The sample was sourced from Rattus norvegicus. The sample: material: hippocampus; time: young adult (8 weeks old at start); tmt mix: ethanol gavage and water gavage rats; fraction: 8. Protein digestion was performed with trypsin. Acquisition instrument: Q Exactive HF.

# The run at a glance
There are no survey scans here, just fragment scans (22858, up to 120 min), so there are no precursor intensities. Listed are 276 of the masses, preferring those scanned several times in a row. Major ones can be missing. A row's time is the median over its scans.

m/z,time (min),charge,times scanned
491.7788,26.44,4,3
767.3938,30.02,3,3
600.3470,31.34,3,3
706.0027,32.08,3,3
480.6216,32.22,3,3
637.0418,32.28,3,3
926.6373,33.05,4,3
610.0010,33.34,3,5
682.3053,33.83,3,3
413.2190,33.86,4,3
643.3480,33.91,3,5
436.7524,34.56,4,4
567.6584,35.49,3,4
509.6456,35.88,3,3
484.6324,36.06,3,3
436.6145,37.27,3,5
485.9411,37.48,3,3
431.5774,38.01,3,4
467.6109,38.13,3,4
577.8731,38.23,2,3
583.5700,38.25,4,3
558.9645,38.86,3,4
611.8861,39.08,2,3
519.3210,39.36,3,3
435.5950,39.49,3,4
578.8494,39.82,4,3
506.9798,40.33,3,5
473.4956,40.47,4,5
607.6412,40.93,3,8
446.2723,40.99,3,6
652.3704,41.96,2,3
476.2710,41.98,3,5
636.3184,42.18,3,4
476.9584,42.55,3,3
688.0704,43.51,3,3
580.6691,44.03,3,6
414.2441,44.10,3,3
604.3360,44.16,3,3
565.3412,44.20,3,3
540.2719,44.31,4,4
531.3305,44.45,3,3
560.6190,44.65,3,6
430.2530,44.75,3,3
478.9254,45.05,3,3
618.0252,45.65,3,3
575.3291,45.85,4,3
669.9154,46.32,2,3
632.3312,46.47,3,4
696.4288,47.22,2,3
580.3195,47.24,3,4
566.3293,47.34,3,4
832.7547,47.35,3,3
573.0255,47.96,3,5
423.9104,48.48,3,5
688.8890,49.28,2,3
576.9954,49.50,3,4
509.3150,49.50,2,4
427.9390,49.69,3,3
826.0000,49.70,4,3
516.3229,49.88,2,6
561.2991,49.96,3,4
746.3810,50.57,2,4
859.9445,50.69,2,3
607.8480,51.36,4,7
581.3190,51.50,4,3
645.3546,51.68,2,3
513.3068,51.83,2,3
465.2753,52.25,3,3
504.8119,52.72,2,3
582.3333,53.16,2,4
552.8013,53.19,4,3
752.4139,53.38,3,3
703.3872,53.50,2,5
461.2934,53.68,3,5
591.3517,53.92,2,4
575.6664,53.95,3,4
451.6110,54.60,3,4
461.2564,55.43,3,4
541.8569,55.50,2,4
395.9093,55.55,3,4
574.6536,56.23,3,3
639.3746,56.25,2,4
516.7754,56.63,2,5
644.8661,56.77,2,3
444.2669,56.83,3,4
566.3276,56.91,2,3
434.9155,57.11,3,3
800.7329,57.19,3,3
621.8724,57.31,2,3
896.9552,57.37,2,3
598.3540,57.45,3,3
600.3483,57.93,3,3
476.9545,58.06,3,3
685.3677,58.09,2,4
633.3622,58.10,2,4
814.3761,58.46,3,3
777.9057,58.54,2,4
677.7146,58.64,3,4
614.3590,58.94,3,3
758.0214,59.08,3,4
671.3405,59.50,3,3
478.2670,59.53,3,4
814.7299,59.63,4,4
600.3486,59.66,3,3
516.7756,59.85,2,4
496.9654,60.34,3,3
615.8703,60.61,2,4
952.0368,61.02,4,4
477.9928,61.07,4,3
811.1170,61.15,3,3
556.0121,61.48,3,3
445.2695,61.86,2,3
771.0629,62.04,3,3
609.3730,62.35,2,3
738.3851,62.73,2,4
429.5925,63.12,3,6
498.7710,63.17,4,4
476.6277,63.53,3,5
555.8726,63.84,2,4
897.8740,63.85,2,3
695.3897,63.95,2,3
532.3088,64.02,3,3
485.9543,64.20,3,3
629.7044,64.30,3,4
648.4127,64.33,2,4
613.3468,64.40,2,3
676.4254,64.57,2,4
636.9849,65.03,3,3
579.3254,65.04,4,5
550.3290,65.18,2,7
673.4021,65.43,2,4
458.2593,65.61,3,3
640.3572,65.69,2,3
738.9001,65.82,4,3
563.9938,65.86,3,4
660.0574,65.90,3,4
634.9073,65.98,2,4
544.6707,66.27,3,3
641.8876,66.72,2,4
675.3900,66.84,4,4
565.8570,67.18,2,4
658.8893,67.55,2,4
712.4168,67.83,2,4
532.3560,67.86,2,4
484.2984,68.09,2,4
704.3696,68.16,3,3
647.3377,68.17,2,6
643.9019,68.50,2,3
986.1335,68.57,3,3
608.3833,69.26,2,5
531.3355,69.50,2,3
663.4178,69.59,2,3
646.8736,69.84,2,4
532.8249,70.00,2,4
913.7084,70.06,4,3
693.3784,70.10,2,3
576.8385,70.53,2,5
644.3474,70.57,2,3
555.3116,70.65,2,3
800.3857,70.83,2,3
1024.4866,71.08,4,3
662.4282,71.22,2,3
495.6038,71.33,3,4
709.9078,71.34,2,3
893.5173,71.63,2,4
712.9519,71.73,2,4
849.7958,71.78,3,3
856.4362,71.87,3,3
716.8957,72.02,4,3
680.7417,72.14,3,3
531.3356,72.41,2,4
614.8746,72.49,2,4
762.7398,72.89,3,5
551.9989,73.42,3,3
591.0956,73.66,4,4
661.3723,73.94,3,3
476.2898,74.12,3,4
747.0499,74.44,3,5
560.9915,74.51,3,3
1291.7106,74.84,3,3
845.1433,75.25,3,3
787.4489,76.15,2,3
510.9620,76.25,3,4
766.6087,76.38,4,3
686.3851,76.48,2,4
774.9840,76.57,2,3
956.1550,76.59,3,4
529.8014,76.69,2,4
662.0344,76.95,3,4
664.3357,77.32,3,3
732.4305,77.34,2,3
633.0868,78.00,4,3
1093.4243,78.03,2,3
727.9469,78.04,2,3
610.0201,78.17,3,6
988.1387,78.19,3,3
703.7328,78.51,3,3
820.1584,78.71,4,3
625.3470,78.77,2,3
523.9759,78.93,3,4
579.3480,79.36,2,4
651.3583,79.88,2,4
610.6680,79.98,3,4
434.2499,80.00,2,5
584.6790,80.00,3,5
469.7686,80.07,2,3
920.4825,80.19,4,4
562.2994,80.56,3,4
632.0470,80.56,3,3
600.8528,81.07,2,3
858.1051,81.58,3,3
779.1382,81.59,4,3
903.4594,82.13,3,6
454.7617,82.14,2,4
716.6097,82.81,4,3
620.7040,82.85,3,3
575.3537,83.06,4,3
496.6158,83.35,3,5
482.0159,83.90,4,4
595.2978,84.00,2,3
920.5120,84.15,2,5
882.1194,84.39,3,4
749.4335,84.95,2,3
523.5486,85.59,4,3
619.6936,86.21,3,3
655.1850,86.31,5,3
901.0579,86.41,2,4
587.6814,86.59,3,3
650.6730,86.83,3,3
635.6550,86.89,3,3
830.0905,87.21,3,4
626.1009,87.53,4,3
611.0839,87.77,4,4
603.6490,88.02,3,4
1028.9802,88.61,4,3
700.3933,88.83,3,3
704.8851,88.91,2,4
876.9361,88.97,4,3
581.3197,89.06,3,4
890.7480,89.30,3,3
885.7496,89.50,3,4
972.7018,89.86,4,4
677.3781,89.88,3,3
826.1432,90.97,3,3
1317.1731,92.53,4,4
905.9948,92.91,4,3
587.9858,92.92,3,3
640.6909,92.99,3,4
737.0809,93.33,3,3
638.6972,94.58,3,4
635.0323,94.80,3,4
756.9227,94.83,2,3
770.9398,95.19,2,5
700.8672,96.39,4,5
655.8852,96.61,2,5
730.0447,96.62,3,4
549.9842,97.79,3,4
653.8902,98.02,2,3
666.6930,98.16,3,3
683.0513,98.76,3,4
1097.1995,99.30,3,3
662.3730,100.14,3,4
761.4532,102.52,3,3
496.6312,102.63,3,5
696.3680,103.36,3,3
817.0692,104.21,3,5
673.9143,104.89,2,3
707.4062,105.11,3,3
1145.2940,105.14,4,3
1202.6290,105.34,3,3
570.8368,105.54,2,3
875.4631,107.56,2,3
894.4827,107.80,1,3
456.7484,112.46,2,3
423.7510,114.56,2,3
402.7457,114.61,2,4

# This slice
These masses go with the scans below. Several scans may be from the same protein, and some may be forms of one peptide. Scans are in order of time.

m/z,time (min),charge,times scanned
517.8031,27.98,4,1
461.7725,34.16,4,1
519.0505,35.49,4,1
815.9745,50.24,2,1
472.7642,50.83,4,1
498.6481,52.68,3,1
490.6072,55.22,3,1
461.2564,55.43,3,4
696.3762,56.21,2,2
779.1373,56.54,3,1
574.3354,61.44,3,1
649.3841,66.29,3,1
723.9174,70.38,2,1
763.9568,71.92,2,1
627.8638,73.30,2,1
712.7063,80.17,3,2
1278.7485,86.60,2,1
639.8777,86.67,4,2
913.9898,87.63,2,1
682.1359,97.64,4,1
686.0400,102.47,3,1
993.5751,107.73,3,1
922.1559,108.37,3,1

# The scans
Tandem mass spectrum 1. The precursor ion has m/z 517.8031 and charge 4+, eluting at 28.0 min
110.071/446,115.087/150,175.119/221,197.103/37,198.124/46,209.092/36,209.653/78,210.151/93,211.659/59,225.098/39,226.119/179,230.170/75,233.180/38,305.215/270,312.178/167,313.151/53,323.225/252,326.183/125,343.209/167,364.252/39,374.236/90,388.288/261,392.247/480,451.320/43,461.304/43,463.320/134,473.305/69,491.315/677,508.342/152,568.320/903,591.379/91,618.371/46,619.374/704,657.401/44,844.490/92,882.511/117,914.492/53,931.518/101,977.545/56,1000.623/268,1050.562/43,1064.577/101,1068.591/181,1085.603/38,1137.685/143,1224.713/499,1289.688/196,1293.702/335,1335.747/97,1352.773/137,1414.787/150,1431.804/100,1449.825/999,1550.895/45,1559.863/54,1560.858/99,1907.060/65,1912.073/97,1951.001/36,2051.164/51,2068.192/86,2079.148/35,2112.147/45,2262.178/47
Best hit: (tmtpro)-SVQPQSHK(tmtpro)PQPAR (0.99)
Protein: La ribonucleoprotein 1, translational regulator (Larp1, A0A8I6GJC3)
Ion assignments: {"y1 +R": 175.12, "y3 +PA": 343.21, "y5 +PQ": 568.32, "y6 +K(tmtpro)": 1000.62, "y7 +H": 1137.69, "y8 +S": 1224.71, "y9 +Q": 1352.77, "y10 +P": 1449.83, "b1 +(tmtpro)-S": 392.25, "b2 +V": 491.32, "b3 +Q": 619.37, "b5 +PQ": 844.49, "b6 +S": 931.52, "y3-NH3": 326.18, "y9-NH3": 1335.75, "y10-H2O": 1431.80, "y11-H2O": 1559.86, "y11-NH3": 1560.86, "b2-H2O": 473.31, "b6-NH3": 914.49, "b7-H2O": 1050.56, "a1": 364.25, "a2": 463.32, "a3": 591.38, "parent": 2068.19, "int(SH-CO)": 197.10, "int(QP-CO)": 198.12, "int(SH)": 225.10, "int(QP)": 226.12, "int(PQS)": 313.15, "int(SHK(tmtpro))": 657.40, "int(PQSHK(tmtpro))": 882.51, "imm. H": 110.07, "intact tag": 305.22}

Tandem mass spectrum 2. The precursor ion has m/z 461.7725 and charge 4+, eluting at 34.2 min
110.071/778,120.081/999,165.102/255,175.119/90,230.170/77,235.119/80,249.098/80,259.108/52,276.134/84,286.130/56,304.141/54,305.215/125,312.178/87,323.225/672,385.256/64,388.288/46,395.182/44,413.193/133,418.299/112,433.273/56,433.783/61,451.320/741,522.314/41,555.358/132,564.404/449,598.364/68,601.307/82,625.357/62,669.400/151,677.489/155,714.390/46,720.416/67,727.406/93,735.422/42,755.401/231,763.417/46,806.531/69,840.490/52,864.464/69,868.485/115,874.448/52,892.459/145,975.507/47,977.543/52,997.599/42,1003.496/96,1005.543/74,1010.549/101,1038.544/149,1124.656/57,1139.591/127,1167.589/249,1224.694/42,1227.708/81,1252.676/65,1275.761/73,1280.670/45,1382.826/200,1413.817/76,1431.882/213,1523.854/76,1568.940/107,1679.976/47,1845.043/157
Best hit: (tmtpro)-FQHPSHELLK(tmtpro) (0.90)
Protein: La ribonucleoprotein 1, translational regulator (Larp1, A0A8I6GJC3)
Ion assignments: {"y1 +K(tmtpro)": 451.32, "y2 +L": 564.40, "y3 +L": 677.49, "y4 +E": 806.53, "b6": 1038.54, "b7 +E": 1167.59, "b8 +L": 1280.67, "a6": 1010.55, "a7": 1139.59, "a8": 1252.68, "imm. H": 110.07, "imm. F": 120.08, "intact tag": 305.22}

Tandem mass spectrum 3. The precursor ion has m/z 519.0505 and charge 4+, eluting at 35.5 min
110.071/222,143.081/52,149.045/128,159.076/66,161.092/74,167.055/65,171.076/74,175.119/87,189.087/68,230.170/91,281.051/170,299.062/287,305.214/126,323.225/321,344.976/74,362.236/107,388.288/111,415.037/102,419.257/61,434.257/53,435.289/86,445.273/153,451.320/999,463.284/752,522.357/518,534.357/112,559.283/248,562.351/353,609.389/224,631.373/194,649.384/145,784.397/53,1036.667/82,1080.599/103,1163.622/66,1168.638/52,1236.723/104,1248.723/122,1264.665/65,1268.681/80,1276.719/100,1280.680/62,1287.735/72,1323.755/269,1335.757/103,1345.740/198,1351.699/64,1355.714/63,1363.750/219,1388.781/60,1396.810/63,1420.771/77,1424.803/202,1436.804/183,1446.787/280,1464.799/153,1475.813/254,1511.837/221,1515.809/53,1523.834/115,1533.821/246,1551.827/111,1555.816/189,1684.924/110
Best hit: (tmtpro)-GTVSTSSRPVSTSAK(tmtpro) (0.99)
Protein: RCR-type E3 ubiquitin transferase (Mycbp2, A0A8I6A2N3)
Ion assignments: {"y1 +K(tmtpro)": 451.32, "y2 +A": 522.36, "y3 +S": 609.39, "y9": 1236.72, "y10 +S": 1323.76, "y11 +T": 1424.80, "y12 +S": 1511.84, "b1 +(tmtpro)-G": 362.24, "b2 +T": 463.28, "b3 +V": 562.35, "b4 +S": 649.38, "b8": 1080.60, "b10 +PV": 1276.72, "b11 +S": 1363.75, "b12 +T": 1464.80, "b13 +S": 1551.83, "b2-H2O": 445.27, "b4-H2O": 631.37, "b11-H2O": 1345.74, "b12-H2O": 1446.79, "b13-H2O": 1533.82, "a2": 435.29, "a3": 534.36, "a10": 1248.72, "a11": 1335.76, "a12": 1436.80, "a13": 1523.83, "int(SA)": 159.08, "int(ST-CO)": 161.09, "int(ST-H2O)": 171.08, "int(ST)": 189.09, "intact tag": 305.21}

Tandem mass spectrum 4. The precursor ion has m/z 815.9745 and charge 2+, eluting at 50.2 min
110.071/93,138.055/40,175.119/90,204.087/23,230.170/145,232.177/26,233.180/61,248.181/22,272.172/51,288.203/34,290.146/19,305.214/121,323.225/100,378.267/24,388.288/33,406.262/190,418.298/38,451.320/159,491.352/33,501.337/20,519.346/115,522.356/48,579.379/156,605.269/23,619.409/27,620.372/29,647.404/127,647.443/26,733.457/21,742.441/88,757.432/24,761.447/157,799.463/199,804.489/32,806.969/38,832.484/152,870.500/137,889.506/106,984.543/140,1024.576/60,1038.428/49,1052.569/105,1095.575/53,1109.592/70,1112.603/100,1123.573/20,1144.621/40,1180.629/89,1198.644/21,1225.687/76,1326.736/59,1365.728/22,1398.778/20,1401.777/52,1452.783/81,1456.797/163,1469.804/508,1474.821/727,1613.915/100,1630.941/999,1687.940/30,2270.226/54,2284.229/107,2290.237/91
Best hit: (tmtpro)-TIQNAGYGAK(tmtpro) (0.99)
Protein: RCR-type E3 ubiquitin transferase (Mycbp2, A0A8I6A2N3)
Ion assignments: {"y1 +K(tmtpro)": 451.32, "y2 +A": 522.36, "y3 +G": 579.38, "y4 +Y": 742.44, "y5 +G": 799.46, "y6 +A": 870.50, "y7 +N": 984.54, "y8 +Q": 1112.60, "y9 +I": 1225.69, "b1 +(tmtpro)-T": 406.26, "b2 +I": 519.35, "b3 +Q": 647.40, "b4 +N": 761.45, "b5 +A": 832.48, "b6 +G": 889.51, "b7 +Y": 1052.57, "b8 +G": 1109.59, "b9 +A": 1180.63, "y8-NH3": 1095.58, "b2-H2O": 501.34, "a1": 378.27, "a2": 491.35, "a3": 619.41, "a4": 733.46, "a5": 804.49, "a7": 1024.58, "parent-H2O^2+": 806.97, "parent": 1630.94, "intact tag": 305.21}

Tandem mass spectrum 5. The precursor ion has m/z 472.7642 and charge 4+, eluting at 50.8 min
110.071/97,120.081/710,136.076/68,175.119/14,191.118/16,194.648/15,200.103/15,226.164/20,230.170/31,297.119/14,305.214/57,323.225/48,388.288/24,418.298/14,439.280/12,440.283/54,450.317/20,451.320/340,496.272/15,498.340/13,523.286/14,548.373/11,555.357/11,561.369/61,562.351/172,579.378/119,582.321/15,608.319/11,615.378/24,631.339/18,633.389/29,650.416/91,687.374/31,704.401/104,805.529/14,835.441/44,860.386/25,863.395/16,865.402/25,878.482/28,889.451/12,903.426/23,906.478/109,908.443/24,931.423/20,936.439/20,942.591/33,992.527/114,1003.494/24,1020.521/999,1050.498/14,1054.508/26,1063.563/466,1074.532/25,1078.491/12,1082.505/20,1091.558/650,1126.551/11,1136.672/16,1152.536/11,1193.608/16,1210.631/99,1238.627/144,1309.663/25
Best hit: (tmtpro)-RQDMANAFAQK(tmtpro) (0.99)
Protein: Engulfment and cell motility 2 (Elmo2, A0A8I6G6K9)
Ion assignments: {"y1 +K(tmtpro)": 451.32, "y1^2+": 226.16, "y2 +Q": 579.38, "y3 +A": 650.42, "b3 +(tmtpro)-RQD": 704.40, "b4 +M": 835.44, "b5 +A": 906.48, "b6 +N": 1020.52, "b7 +A": 1091.56, "b8 +F": 1238.63, "b9 +A": 1309.66, "y2-H2O": 561.37, "y2-NH3": 562.35, "y3-NH3": 633.39, "b3-NH3": 687.37, "b5-NH3": 889.45, "b6-NH3": 1003.49, "b7-NH3": 1074.53, "a5": 878.48, "a6": 992.53, "a7": 1063.56, "a8": 1210.63, "int(AQ)": 200.10, "imm. F": 120.08, "intact tag": 305.21}

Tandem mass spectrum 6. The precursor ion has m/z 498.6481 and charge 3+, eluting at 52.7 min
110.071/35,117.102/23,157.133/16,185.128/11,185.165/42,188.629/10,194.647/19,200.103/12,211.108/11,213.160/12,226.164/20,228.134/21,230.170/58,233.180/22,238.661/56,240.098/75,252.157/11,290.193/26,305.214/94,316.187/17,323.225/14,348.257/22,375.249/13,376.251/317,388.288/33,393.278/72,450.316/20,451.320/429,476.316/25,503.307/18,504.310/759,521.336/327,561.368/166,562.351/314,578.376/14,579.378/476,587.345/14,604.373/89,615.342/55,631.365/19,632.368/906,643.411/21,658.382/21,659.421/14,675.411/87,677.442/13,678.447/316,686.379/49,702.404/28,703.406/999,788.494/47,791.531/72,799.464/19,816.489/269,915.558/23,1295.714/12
Best hit: (tmtpro)-AQQALVQK(tmtpro) (0.99)
Protein: ATP synthase peripheral stalk subunit b, mitochondrial (Atp5pb, P19511)
Ion assignments: {"y1 +K(tmtpro)": 451.32, "y1^2+": 226.16, "y2 +Q": 579.38, "y2^2+": 290.19, "y3 +V": 678.45, "y4 +L": 791.53, "b1 +(tmtpro)-A": 376.25, "b2 +Q": 504.31, "b3 +Q": 632.37, "b4 +A": 703.41, "b5 +L": 816.49, "b6 +V": 915.56, "y2-H2O": 561.37, "y2-NH3": 562.35, "b3-NH3": 615.34, "b4-NH3": 686.38, "b5-NH3": 799.46, "a1": 348.26, "a2": 476.32, "a3": 604.37, "a4": 675.41, "a5": 788.49, "int(AL-CO)": 157.13, "int(AL)": 185.13, "int(LV-CO)": 185.17, "int(QA)": 200.10, "int(LV)": 213.16, "int(VQ)": 228.13, "intact tag": 305.21}

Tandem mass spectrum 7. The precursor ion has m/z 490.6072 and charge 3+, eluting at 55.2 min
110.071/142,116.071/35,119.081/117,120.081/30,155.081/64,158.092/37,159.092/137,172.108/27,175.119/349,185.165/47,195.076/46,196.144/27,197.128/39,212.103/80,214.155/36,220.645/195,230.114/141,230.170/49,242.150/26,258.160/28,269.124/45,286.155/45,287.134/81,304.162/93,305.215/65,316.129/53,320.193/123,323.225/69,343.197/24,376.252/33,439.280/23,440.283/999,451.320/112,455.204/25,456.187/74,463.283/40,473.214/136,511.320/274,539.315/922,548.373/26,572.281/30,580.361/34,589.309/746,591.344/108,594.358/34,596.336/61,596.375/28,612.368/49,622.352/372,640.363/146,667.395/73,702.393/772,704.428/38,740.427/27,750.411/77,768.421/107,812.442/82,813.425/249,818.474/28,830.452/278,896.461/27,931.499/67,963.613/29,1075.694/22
Best hit: (tmtpro)-YATQLVWER (0.99)
Protein: Serine racemase (Srr, Q76EQ0)
Ion assignments: {"y1 +R": 175.12, "y2 +E": 304.16, "y4 +VW": 589.31, "y5 +L": 702.39, "y6 +Q": 830.45, "y7 +T": 931.50, "b2 +(tmtpro)-YA": 539.32, "b3 +T": 640.36, "b4 +Q": 768.42, "y1-NH3": 158.09, "y2-H2O": 286.16, "y2-NH3": 287.13, "y3-NH3": 473.21, "y4-NH3": 572.28, "y6-H2O": 812.44, "y6-NH3": 813.43, "b3-H2O": 622.35, "b4-H2O": 750.41, "a1": 440.28, "a2": 511.32, "a3": 612.37, "a4": 740.43, "int(TQ-H2O)": 212.10, "int(QL-CO)": 214.16, "int(TQ)": 230.11, "int(QL)": 242.15, "int(WE)": 316.13, "int(TQL)": 343.20, "imm. W": 159.09, "intact tag": 305.22}

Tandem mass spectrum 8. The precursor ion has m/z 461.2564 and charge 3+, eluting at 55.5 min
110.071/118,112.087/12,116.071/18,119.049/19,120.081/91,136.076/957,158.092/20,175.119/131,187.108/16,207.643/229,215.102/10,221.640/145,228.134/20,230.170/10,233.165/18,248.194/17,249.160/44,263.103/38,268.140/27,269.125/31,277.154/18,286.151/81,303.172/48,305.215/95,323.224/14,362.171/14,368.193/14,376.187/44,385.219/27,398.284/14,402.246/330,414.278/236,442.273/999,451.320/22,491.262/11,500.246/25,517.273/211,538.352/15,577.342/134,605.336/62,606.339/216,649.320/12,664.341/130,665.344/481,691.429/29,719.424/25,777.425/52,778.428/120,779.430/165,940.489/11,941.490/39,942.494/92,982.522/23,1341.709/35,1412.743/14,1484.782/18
Best hit: (tmtpro)-HYLFDVQR (0.99)
Protein: ATP synthase peripheral stalk subunit b, mitochondrial (Atp5pb, P19511)
Ion assignments: {"y1 +R": 175.12, "y3 +VQ": 402.25, "y4 +D": 517.27, "y5 +F": 664.34, "y6 +L": 777.43, "y7 +Y": 940.49, "b1 +(tmtpro)-H": 442.27, "b1^2+": 221.64, "b2 +Y": 605.34, "y1-NH3": 158.09, "y2-NH3": 286.15, "y3-NH3": 385.22, "y4-NH3": 500.25, "a1": 414.28, "a2": 577.34, "int(DV-CO)": 187.11, "int(DV)": 215.10, "int(VQ)": 228.13, "int(YL-CO)": 249.16, "int(FD)": 263.10, "int(YL)": 277.15, "int(FDV)": 362.17, "int(LFD)": 376.19, "imm. H": 110.07, "imm. R-NH3": 112.09, "imm. F": 120.08, "imm. Y": 136.08, "intact tag": 305.22}

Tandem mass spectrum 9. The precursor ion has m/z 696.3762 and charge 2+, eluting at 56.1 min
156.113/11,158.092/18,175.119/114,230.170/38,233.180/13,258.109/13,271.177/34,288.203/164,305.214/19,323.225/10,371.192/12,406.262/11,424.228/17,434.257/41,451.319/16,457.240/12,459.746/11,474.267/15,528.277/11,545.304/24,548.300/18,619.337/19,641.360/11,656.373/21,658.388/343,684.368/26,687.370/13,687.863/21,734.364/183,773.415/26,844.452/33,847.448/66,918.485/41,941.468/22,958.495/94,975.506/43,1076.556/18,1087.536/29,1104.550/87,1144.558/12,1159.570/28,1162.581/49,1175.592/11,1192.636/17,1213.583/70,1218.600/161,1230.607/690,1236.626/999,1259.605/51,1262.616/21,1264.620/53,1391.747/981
Best hit: (tmtpro)-ENADLAGELR (0.99)
Protein: Myosin heavy chain 11 (Myh11, A0A8I5ZNN9)
Ion assignments: {"y1 +R": 175.12, "y2 +L": 288.20, "y4 +GE": 474.27, "y5 +A": 545.30, "y6 +L": 658.39, "y7 +D": 773.42, "y8 +A": 844.45, "y9 +N": 958.50, "b1 +(tmtpro)-E": 434.26, "b2 +N": 548.30, "b3 +A": 619.34, "b4 +D": 734.36, "b5 +L": 847.45, "b6 +A": 918.49, "b7 +G": 975.51, "b8 +E": 1104.55, "y1-NH3": 158.09, "y2-NH3": 271.18, "y4-NH3": 457.24, "y5-NH3": 528.28, "y6-NH3": 641.36, "y9-NH3": 941.47, "a1": 406.26, "a8": 1076.56, "parent-H2O^2+": 687.37, "parent-NH3^2+": 687.86, "parent": 1391.75, "int(AGE)": 258.11, "int(ADLA)": 371.19, "intact tag": 305.21}

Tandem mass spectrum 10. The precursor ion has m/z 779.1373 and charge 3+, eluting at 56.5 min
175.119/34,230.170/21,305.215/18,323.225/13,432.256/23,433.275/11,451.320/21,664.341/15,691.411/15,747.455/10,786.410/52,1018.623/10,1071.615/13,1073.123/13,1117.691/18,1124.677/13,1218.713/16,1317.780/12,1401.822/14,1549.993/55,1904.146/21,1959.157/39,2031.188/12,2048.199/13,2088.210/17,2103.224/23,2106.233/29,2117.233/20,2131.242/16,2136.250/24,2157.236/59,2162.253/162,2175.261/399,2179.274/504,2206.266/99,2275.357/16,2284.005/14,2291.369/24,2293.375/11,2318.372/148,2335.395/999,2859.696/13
Best hit: (tmtpro)-RTEITIVK(tmtpro)PQESGLR (0.90)
Protein: Septin-9 (Septin9, Q9QZR6)
Ion assignments: {"y1 +R": 175.12, "y4 +SGL": 432.26, "y7 +PQE": 786.41, "y8 +K(tmtpro)": 1218.71, "y9 +V": 1317.78, "b3 +(tmtpro)-RTE": 691.41, "b6 +ITI": 1018.62, "b7 +V": 1117.69, "b8 +K(tmtpro)": 1549.99, "b11 +PQE": 1904.15, "b13 +SG": 2048.20, "b13-NH3": 2031.19, "parent": 2335.40, "intact tag": 305.22}

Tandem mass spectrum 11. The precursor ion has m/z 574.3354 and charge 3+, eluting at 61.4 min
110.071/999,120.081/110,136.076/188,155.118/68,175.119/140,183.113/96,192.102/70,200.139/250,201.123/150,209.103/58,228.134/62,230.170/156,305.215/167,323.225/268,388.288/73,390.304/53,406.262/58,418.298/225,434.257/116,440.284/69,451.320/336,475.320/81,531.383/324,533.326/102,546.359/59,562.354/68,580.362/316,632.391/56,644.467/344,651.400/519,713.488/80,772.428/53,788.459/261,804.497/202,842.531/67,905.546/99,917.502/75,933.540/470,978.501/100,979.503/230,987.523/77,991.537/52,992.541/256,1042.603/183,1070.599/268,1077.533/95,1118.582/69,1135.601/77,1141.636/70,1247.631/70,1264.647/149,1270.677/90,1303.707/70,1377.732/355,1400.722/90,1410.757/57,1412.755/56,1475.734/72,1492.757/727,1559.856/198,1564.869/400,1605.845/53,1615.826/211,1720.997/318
Best hit: (tmtpro)-LLLC(cam)EHAEK(tmtpro) (0.99)
Protein: Nuclear pore complex protein Nup133 (Nup133, D3Z8B2)
Ion assignments: {"y1 +K(tmtpro)": 451.32, "y2 +E": 580.36, "y3 +A": 651.40, "y4 +H": 788.46, "y5 +E": 917.50, "y6 +C(cam)": 1077.53, "y8 +LL": 1303.71, "b1 +(tmtpro)-L": 418.30, "b2 +L": 531.38, "b3 +L": 644.47, "b4 +C(cam)": 804.50, "b5 +E": 933.54, "b6 +H": 1070.60, "b7 +A": 1141.64, "b8 +E": 1270.68, "y2-H2O": 562.35, "a1": 390.30, "a5": 905.55, "a6": 1042.60, "parent": 1721.00, "int(HA)": 209.10, "imm. H": 110.07, "intact tag": 305.22}

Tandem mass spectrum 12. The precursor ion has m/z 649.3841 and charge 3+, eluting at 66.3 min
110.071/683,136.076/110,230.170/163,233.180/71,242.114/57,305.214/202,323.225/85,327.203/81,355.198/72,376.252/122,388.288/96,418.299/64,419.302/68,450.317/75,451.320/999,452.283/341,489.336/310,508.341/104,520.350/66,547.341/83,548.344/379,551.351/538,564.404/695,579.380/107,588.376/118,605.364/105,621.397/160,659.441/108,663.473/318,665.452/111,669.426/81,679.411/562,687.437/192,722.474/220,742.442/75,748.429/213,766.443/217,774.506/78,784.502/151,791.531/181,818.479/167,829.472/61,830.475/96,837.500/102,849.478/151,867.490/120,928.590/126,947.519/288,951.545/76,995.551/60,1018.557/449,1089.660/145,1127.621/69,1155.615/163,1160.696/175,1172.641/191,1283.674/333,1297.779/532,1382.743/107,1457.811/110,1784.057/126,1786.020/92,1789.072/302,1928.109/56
Best hit: (tmtpro)-ALPTMEAHQVIK(tmtpro) (0.99)
Protein: RCR-type E3 ubiquitin transferase (Mycbp2, A0A8I6A2N3)
Ion assignments: {"y1 +K(tmtpro)": 451.32, "y2 +I": 564.40, "y3 +V": 663.47, "y4 +Q": 791.53, "y5 +H": 928.59, "y10": 1457.81, "b1 +(tmtpro)-A": 376.25, "b2 +L": 489.34, "b4 +PT": 687.44, "b5 +M": 818.48, "b6 +E": 947.52, "b7 +A": 1018.56, "b8 +H": 1155.62, "b9 +Q": 1283.67, "b10 +V": 1382.74, "y4-NH3": 774.51, "b4-H2O": 669.43, "a4": 659.44, "a8": 1127.62, "imm. H": 110.07, "intact tag": 305.21}

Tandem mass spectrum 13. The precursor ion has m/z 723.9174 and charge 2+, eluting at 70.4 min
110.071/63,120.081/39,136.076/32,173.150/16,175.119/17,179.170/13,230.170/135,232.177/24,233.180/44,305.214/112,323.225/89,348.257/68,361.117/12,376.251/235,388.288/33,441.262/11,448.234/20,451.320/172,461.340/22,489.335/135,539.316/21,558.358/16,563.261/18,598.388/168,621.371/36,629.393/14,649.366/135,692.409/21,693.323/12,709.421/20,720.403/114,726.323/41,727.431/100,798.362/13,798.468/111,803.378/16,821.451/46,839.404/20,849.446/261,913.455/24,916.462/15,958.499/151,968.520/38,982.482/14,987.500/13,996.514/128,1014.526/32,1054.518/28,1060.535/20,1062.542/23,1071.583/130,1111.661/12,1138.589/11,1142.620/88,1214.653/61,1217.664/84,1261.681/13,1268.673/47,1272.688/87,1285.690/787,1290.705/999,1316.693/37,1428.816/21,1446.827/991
Best hit: (tmtpro)-ALC(cam)AEFK(tmtpro) (0.99)
Protein: Translation initiation factor eIF2B subunit gamma (Eif2b3, P70541)
Ion assignments: {"y1 +K(tmtpro)": 451.32, "y2 +F": 598.39, "y3 +E": 727.43, "y4 +A": 798.47, "y5 +C(cam)": 958.50, "y6 +L": 1071.58, "b1 +(tmtpro)-A": 376.25, "b2 +L": 489.34, "b3 +C(cam)": 649.37, "b4 +A": 720.40, "b5 +E": 849.45, "b6 +F": 996.51, "y3-H2O": 709.42, "a1": 348.26, "a2": 461.34, "a3": 621.37, "a4": 692.41, "a5": 821.45, "a6": 968.52, "parent": 1446.83, "int(C(cam)AE)": 361.12, "imm. F": 120.08, "intact tag": 305.21}

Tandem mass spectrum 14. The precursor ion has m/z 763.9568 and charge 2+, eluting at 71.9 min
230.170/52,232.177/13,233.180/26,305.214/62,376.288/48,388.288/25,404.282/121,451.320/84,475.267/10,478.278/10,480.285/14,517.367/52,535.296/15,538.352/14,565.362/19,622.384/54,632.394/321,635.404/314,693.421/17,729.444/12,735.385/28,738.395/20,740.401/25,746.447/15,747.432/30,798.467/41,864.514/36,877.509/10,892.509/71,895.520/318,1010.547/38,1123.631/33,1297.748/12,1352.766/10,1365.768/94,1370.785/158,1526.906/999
Best hit: (tmtpro)-VLDPYPSK(tmtpro) (0.99)
Protein: Leucine--tRNA ligase, cytoplasmic (Lars1, Q5PPJ6)
Ion assignments: {"y1 +K(tmtpro)": 451.32, "y2 +S": 538.35, "y3 +P": 635.40, "y4 +Y": 798.47, "y5 +P": 895.52, "y6 +D": 1010.55, "y7 +L": 1123.63, "b1 +(tmtpro)-V": 404.28, "b2 +L": 517.37, "b3 +D": 632.39, "b4 +P": 729.44, "b5 +Y": 892.51, "y5-H2O": 877.51, "a1": 376.29, "a5": 864.51, "parent": 1526.91, "intact tag": 305.21}

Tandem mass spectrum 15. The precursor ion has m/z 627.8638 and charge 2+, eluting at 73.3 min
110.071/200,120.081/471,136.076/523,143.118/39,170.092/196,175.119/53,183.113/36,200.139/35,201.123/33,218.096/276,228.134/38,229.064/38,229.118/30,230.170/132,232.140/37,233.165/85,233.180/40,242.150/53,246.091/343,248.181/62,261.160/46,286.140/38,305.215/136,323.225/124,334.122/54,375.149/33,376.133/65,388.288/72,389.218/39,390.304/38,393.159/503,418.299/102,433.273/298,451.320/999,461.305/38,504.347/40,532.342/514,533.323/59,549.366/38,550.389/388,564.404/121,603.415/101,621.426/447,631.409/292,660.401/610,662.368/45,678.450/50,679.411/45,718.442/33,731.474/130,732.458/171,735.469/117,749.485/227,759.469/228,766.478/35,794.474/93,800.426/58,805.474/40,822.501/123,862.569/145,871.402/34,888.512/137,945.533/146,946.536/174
Best hit: NMFLQAVK(tmtpro) (0.99)
Protein: Protein diaphanous homolog 1 (Diaph1, F1M775)
Ion assignments: {"y1 +K(tmtpro)": 451.32, "y2 +V": 550.39, "y3 +A": 621.43, "y4 +Q": 749.49, "y5 +L": 862.57, "b2 +NM": 246.09, "b3 +F": 393.16, "y3-H2O": 603.42, "y4-H2O": 731.47, "y4-NH3": 732.46, "b2-NH3": 229.06, "b3-H2O": 375.15, "b3-NH3": 376.13, "a2": 218.10, "int(FL-CO)": 233.17, "int(LQ)": 242.15, "int(FL)": 261.16, "int(FLQ)": 389.22, "imm. F": 120.08, "intact tag": 305.22}

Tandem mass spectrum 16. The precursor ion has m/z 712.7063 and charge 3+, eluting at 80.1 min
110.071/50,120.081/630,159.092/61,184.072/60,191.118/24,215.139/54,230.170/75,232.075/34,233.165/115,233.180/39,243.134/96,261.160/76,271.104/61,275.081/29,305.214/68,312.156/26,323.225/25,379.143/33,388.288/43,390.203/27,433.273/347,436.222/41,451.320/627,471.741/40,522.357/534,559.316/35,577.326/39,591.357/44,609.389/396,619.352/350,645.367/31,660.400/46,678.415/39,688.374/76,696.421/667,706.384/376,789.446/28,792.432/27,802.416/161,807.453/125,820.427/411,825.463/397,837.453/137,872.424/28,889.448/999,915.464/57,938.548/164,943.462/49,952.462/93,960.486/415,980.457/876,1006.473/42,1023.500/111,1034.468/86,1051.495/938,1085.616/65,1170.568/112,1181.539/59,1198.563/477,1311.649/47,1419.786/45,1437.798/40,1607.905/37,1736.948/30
Best hit: (tmtpro)-QWSNC(cam)AFLESSAK(tmtpro) (0.99)
Protein: Ras-related protein Rap-1b (Rap1b, Q62636)
Ion assignments: {"y1 +K(tmtpro)": 451.32, "y2 +A": 522.36, "y3 +S": 609.39, "y4 +S": 696.42, "y5 +E": 825.46, "y6 +L": 938.55, "y7 +F": 1085.62, "b1 +(tmtpro)-Q": 433.27, "b2 +W": 619.35, "b3 +S": 706.38, "b4 +N": 820.43, "b5 +C(cam)": 980.46, "b6 +A": 1051.50, "b7 +F": 1198.56, "b8 +L": 1311.65, "y4-H2O": 678.42, "y5-H2O": 807.45, "b3-H2O": 688.37, "b4-H2O": 802.42, "b6-NH3": 1034.47, "b7-NH3": 1181.54, "a2": 591.36, "a4": 792.43, "a5": 952.46, "a6": 1023.50, "a7": 1170.57, "int(LE-CO)": 215.14, "int(C(cam)A)": 232.08, "int(FL-CO)": 233.17, "int(LE)": 243.13, "int(FL)": 261.16, "int(NC(cam))": 275.08, "int(C(cam)AF)": 379.14, "int(FLE)": 390.20, "imm. F": 120.08, "imm. W": 159.09, "intact tag": 305.21}

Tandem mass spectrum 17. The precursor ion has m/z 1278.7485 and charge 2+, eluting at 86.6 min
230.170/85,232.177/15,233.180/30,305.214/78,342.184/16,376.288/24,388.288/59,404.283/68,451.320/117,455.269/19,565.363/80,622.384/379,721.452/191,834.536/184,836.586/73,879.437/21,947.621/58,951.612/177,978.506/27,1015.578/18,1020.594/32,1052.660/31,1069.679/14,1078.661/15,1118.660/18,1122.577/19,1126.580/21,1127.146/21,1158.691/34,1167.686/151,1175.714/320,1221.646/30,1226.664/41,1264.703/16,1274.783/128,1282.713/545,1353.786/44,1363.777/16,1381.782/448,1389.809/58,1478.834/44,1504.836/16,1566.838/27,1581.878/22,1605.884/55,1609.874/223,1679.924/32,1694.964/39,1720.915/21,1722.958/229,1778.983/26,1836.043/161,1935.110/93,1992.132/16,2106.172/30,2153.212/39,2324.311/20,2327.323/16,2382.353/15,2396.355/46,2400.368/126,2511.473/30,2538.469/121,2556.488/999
Best hit: (tmtpro)-VK(tmtpro)DTDDVPMILVGNK(tmtpro) (0.99)
Protein: Ras-related protein Rap-1b (Rap1b, Q62636)
Ion assignments: {"y1 +K(tmtpro)": 451.32, "y2 +N": 565.36, "y3 +G": 622.38, "y4 +V": 721.45, "y5 +L": 834.54, "y6 +I": 947.62, "y7 +M": 1078.66, "y8 +P": 1175.71, "y9 +V": 1274.78, "y10 +D": 1389.81, "y11 +D": 1504.84, "y12 +T": 1605.88, "y13 +D": 1720.92, "y14 +K(tmtpro)": 2153.21, "b1 +(tmtpro)-V": 404.28, "b2 +K(tmtpro)": 836.59, "b3 +D": 951.61, "b4 +T": 1052.66, "b5 +D": 1167.69, "b6 +D": 1282.71, "b7 +V": 1381.78, "b8 +P": 1478.83, "b9 +M": 1609.87, "b10 +I": 1722.96, "b11 +L": 1836.04, "b12 +V": 1935.11, "b13 +G": 1992.13, "b14 +N": 2106.17, "y8-NH3": 1158.69, "b6-H2O": 1264.70, "b7-H2O": 1363.78, "a1": 376.29, "a7": 1353.79, "a9": 1581.88, "a10": 1694.96, "parent": 2556.49, "int(PMI)": 342.18, "int(PMIL)": 455.27, "intact tag": 305.21}

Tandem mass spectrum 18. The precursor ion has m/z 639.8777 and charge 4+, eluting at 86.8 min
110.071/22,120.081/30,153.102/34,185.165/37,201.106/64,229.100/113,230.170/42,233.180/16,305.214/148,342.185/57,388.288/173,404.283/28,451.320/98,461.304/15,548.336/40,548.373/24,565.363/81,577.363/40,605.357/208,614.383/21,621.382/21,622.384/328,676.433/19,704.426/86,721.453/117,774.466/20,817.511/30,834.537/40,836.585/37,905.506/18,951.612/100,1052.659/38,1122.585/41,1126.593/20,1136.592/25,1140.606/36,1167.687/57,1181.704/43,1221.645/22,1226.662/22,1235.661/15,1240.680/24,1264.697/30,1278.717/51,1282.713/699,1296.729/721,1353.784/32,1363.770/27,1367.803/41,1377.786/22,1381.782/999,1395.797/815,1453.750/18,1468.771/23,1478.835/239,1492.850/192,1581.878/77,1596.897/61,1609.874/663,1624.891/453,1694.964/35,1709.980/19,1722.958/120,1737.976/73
The same neutral mass as scan 17, at another charge and at about the same time. Recurring here: that scan's b8, b9, b10, y1, y2, y3, y4 and y5.
Best hit: (tmtpro)-VK(tmtpro)DTDDVPMILVGNK(tmtpro) (0.99)
Protein: Ras-related protein Rap-1b (Rap1b, Q62636)
Ion assignments: {"y1 +K(tmtpro)": 451.32, "y2 +N": 565.36, "y3 +G": 622.38, "y4 +V": 721.45, "y5 +L": 834.54, "b1 +(tmtpro)-V": 404.28, "b2 +K(tmtpro)": 836.59, "b3 +D": 951.61, "b4 +T": 1052.66, "b5 +D": 1167.69, "b6 +D": 1282.71, "b7 +V": 1381.78, "b8 +P": 1478.84, "b9 +M": 1609.87, "b10 +I": 1722.96, "y2-NH3": 548.34, "y3-NH3": 605.36, "y4-NH3": 704.43, "y5-NH3": 817.51, "b6-H2O": 1264.70, "b7-H2O": 1363.77, "a7": 1353.78, "a9": 1581.88, "a10": 1694.96, "int(PM-CO)": 201.11, "int(PM)": 229.10, "int(PMI)": 342.19, "intact tag": 305.21}

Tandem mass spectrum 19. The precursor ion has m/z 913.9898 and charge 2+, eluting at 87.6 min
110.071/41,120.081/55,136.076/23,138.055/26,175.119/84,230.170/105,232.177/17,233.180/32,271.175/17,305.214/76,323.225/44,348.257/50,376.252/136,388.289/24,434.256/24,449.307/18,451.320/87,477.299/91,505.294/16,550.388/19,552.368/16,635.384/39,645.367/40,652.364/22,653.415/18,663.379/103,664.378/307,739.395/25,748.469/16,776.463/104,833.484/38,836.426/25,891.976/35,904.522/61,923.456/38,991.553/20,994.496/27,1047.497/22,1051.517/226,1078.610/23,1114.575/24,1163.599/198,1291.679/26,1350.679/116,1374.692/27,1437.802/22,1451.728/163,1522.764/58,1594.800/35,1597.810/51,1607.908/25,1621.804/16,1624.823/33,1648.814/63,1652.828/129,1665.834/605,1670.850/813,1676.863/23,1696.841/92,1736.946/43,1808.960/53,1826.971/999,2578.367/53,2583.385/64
Best hit: (tmtpro)-ATWIGASGDQTFLR (0.99)
Protein: RCR-type E3 ubiquitin transferase (Mycbp2, A0A8I6A2N3)
Ion assignments: {"y1 +R": 175.12, "y5": 664.38, "y7 +GD": 836.43, "y8 +S": 923.46, "y9 +A": 994.50, "y10 +G": 1051.52, "y12 +WI": 1350.68, "y13 +T": 1451.73, "b1 +(tmtpro)-A": 376.25, "b2 +T": 477.30, "b3 +W": 663.38, "b4 +I": 776.46, "b5 +G": 833.48, "b6 +A": 904.52, "b7 +S": 991.55, "b9 +GD": 1163.60, "y2-NH3": 271.18, "b3-H2O": 645.37, "b11-H2O": 1374.69, "a1": 348.26, "a2": 449.31, "a3": 635.38, "a4": 748.47, "parent": 1826.97, "imm. F": 120.08, "intact tag": 305.21}

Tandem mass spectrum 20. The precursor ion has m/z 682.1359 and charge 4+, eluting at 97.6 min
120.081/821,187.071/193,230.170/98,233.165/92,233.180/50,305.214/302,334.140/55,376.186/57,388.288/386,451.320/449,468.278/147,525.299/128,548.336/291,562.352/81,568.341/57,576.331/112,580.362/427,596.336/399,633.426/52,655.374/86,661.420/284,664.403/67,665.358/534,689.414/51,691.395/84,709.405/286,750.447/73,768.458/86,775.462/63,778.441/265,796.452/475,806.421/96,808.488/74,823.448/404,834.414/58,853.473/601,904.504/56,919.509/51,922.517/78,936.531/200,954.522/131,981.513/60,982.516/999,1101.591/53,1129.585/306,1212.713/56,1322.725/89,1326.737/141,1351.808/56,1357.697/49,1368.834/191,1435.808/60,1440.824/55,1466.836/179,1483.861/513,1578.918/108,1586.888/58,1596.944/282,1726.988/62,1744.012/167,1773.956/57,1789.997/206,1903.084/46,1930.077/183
Best hit: (tmtpro)-YGASIGEFIDK(tmtpro)LNEEK(tmtpro) (0.99)
Protein: ATP synthase peripheral stalk subunit b, mitochondrial (Atp5pb, P19511)
Ion assignments: {"y1 +K(tmtpro)": 451.32, "y2 +E": 580.36, "y3 +E": 709.41, "y4 +N": 823.45, "y5 +L": 936.53, "y6 +K(tmtpro)": 1368.83, "y7 +D": 1483.86, "y8 +I": 1596.94, "y9 +F": 1744.01, "y11 +GE": 1930.08, "b1 +(tmtpro)-Y": 468.28, "b2 +G": 525.30, "b3 +A": 596.34, "b5 +SI": 796.45, "b6 +G": 853.47, "b7 +E": 982.52, "b8 +F": 1129.59, "b10 +ID": 1357.70, "b11 +K(tmtpro)": 1790.00, "b12 +L": 1903.08, "y2-H2O": 562.35, "y3-H2O": 691.40, "y4-NH3": 806.42, "y5-NH3": 919.51, "y6-NH3": 1351.81, "y7-NH3": 1466.84, "y9-NH3": 1726.99, "b4-H2O": 665.36, "b5-H2O": 778.44, "a3": 568.34, "a5": 768.46, "a7": 954.52, "a8": 1101.59, "int(GE)": 187.07, "int(GEF)": 334.14, "int(FID)": 376.19, "int(DK(tmtpro))": 548.34, "int(IDK(tmtpro))": 661.42, "int(DK(tmtpro)LN)": 775.46, "int(FIDK(tmtpro))": 808.49, "imm. F": 120.08, "intact tag": 305.21}

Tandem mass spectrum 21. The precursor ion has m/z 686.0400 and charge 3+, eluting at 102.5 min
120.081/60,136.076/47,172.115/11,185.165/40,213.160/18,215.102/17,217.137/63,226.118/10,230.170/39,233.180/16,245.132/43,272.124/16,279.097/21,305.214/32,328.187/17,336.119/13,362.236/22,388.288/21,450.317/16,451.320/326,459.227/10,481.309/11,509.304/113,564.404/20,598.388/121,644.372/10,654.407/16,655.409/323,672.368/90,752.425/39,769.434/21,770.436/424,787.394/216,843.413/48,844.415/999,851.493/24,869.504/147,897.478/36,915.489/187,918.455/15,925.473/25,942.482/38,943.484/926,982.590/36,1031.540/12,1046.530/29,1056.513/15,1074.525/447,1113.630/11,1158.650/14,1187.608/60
Best hit: (tmtpro)-GFYDGVMLVDGFK(tmtpro) (0.99)
Protein: Leucine--tRNA ligase, cytoplasmic (Lars1, Q5PPJ6)
Ion assignments: {"y1 +K(tmtpro)": 451.32, "y2 +F": 598.39, "y3 +G": 655.41, "y4 +D": 770.44, "y5 +V": 869.50, "y6 +L": 982.59, "y7 +M": 1113.63, "b1 +(tmtpro)-G": 362.24, "b2 +F": 509.30, "b3 +Y": 672.37, "b4 +D": 787.39, "b5 +G": 844.42, "b6 +V": 943.48, "b7 +M": 1074.53, "b8 +L": 1187.61, "y4-H2O": 752.43, "y5-H2O": 851.49, "b6-H2O": 925.47, "b7-H2O": 1056.51, "a2": 481.31, "a3": 644.37, "a6": 915.49, "a7": 1046.53, "int(LV-CO)": 185.17, "int(LV)": 213.16, "int(VD)": 215.10, "int(ML-CO)": 217.14, "int(ML)": 245.13, "int(DGV)": 272.12, "int(YD)": 279.10, "int(LVD)": 328.19, "int(YDG)": 336.12, "int(MLVD)": 459.23, "imm. F": 120.08, "imm. Y": 136.08, "intact tag": 305.21}

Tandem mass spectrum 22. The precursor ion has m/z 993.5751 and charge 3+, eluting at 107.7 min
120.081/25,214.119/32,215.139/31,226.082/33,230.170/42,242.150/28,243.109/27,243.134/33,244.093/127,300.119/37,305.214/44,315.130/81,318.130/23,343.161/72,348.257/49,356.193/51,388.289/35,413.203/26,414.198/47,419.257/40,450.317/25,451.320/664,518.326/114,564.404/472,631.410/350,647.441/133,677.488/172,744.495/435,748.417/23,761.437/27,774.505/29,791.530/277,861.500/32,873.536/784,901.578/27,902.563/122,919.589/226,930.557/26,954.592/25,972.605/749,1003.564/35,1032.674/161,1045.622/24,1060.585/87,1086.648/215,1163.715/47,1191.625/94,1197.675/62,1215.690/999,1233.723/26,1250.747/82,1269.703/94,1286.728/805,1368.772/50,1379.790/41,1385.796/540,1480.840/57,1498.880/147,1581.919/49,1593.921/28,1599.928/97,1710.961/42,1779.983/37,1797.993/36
Best hit: (tmtpro)-NVILEVNEAVLTESMIQNLIK(tmtpro) (0.99)
Protein: Protein diaphanous homolog 1 (Diaph1, F1M775)
Ion assignments: {"y1 +K(tmtpro)": 451.32, "y2 +I": 564.40, "y3 +L": 677.49, "y4 +N": 791.53, "y5 +Q": 919.59, "y6 +I": 1032.67, "y7 +M": 1163.72, "y8 +S": 1250.75, "y9 +E": 1379.79, "y10 +T": 1480.84, "y11 +L": 1593.92, "b1 +(tmtpro)-N": 419.26, "b2 +V": 518.33, "b3 +I": 631.41, "b4 +L": 744.50, "b5 +E": 873.54, "b6 +V": 972.61, "b7 +N": 1086.65, "b8 +E": 1215.69, "b9 +A": 1286.73, "b10 +V": 1385.80, "b11 +L": 1498.88, "b12 +T": 1599.93, "y4-NH3": 774.51, "y5-NH3": 902.56, "y8-NH3": 1233.72, "b6-H2O": 954.59, "b8-H2O": 1197.68, "b9-NH3": 1269.70, "b10-NH3": 1368.77, "b12-H2O": 1581.92, "b13-H2O": 1710.96, "b14-H2O": 1797.99, "int(VN)": 214.12, "int(LT)": 215.14, "int(NE-H2O)": 226.08, "int(IQ)": 242.15, "int(QN)": 243.11, "int(LE)": 243.13, "int(NE)": 244.09, "int(TES-H2O)": 300.12, "int(NEA)": 315.13, "int(TES)": 318.13, "int(EVN)": 343.16, "int(IQN)": 356.19, "int(VNEA)": 414.20, "intact tag": 305.21}

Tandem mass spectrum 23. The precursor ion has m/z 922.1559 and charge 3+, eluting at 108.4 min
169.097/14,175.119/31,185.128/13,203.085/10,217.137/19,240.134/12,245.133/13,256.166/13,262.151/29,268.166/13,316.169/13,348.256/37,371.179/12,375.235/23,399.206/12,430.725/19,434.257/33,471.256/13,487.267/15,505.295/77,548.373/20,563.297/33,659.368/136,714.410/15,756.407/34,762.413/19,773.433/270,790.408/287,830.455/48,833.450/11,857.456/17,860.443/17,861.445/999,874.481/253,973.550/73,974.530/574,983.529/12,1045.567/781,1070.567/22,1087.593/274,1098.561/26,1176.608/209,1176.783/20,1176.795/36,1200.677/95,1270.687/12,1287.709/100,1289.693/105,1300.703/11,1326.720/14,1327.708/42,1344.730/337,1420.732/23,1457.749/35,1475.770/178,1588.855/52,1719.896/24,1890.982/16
Best hit: (tmtpro)-EAPGMALAMLMGSLNVTPLGMLSR (0.99)
Protein: Gephyrin (Gphn, Q03555)
Ion assignments: {"y1 +R": 175.12, "y2 +S": 262.15, "y3 +L": 375.24, "y5 +GM": 563.30, "y7 +PL": 773.43, "y8 +T": 874.48, "y9 +V": 973.55, "y10 +N": 1087.59, "y11 +L": 1200.68, "y12 +S": 1287.71, "y13 +G": 1344.73, "y14 +M": 1475.77, "y15 +L": 1588.86, "y16 +M": 1719.90, "y16^2+": 860.44, "b1 +(tmtpro)-E": 434.26, "b2 +A": 505.30, "b4 +PG": 659.37, "b5 +M": 790.41, "b6 +A": 861.45, "b7 +L": 974.53, "b8 +A": 1045.57, "b9 +M": 1176.61, "b10 +L": 1289.69, "b11 +M": 1420.73, "b16": 1890.98, "y7-NH3": 756.41, "y8-NH3": 857.46, "y10-NH3": 1070.57, "y12-NH3": 1270.69, "y13-H2O": 1326.72, "y13-NH3": 1327.71, "y14-H2O": 1457.75, "a5": 762.41, "a6": 833.45, "int(AP)": 169.10, "int(AL)": 185.13, "int(MA)": 203.09, "int(ML-CO)": 217.14, "int(ML)": 245.13, "int(ALA)": 256.17, "int(PLG)": 268.17, "int(MAL)": 316.17, "int(PLGM)": 399.21}

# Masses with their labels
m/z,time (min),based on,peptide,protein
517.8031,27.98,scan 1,(tmtpro)-SVQPQSHK(tmtpro)PQPAR,Larp1
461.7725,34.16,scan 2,(tmtpro)-FQHPSHELLK(tmtpro),Larp1
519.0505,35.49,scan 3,(tmtpro)-GTVSTSSRPVSTSAK(tmtpro),Mycbp2
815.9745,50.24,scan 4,(tmtpro)-TIQNAGYGAK(tmtpro),Mycbp2
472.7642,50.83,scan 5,(tmtpro)-RQDMANAFAQK(tmtpro),Elmo2
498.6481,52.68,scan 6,(tmtpro)-AQQALVQK(tmtpro),Atp5pb
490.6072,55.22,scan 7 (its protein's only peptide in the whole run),(tmtpro)-YATQLVWER,Srr (rests on one peptide)
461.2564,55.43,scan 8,(tmtpro)-HYLFDVQR,Atp5pb
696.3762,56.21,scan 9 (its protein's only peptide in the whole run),(tmtpro)-ENADLAGELR,Myh11 (rests on one peptide)
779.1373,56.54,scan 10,(tmtpro)-RTEITIVK(tmtpro)PQESGLR,Septin9
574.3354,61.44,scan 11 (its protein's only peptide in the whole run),(tmtpro)-LLLC(cam)EHAEK(tmtpro),Nup133 (rests on one peptide)
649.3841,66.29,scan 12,(tmtpro)-ALPTMEAHQVIK(tmtpro),Mycbp2
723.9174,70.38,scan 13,(tmtpro)-ALC(cam)AEFK(tmtpro),Eif2b3
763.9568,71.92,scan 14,(tmtpro)-VLDPYPSK(tmtpro),Lars1
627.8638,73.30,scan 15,NMFLQAVK(tmtpro),Diaph1
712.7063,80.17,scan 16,(tmtpro)-QWSNC(cam)AFLESSAK(tmtpro),Rap1b
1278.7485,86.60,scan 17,(tmtpro)-VK(tmtpro)DTDDVPMILVGNK(tmtpro),Rap1b
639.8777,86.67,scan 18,(tmtpro)-VK(tmtpro)DTDDVPMILVGNK(tmtpro),Rap1b
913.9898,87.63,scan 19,(tmtpro)-ATWIGASGDQTFLR,Mycbp2
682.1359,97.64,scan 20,(tmtpro)-YGASIGEFIDK(tmtpro)LNEEK(tmtpro),Atp5pb
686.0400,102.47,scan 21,(tmtpro)-GFYDGVMLVDGFK(tmtpro),Lars1
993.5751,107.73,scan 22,(tmtpro)-NVILEVNEAVLTESMIQNLIK(tmtpro),Diaph1
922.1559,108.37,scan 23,(tmtpro)-EAPGMALAMLMGSLNVTPLGMLSR,Gphn

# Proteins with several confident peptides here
- Scans 1 and 2: 2 peptides of La ribonucleoprotein 1, translational regulator (Larp1, A0A8I6GJC3). These scans cover residues 291-303 and 981-990 of its 1204 residues.
- Scans 3, 4, 12 and 19: 4 peptides of RCR-type E3 ubiquitin transferase (Mycbp2, A0A8I6A2N3). These scans cover residues 1167-1180, 2186-2195, 2908-2922 and 3525-3536 of its 4865 residues.
- Scans 6, 8 and 20: 3 peptides of ATP synthase peripheral stalk subunit b, mitochondrial (Atp5pb, P19511). These scans cover residues 116-131, 155-162 and 164-171 of its 256 residues.
- Scans 14 and 21: 2 peptides of Leucine--tRNA ligase, cytoplasmic (Lars1, Q5PPJ6). These scans cover residues 273-280 and 473-485 of its 1178 residues.
- Scans 15 and 22: 2 peptides of Protein diaphanous homolog 1 (Diaph1, F1M775). These scans cover residues 869-889 and 1136-1143 of its 1265 residues.
- Scans 16, 17 and 18: 2 peptides of Ras-related protein Rap-1b (Rap1b, Q62636). These scans cover residues 103-117 and 137-149 of its 184 residues.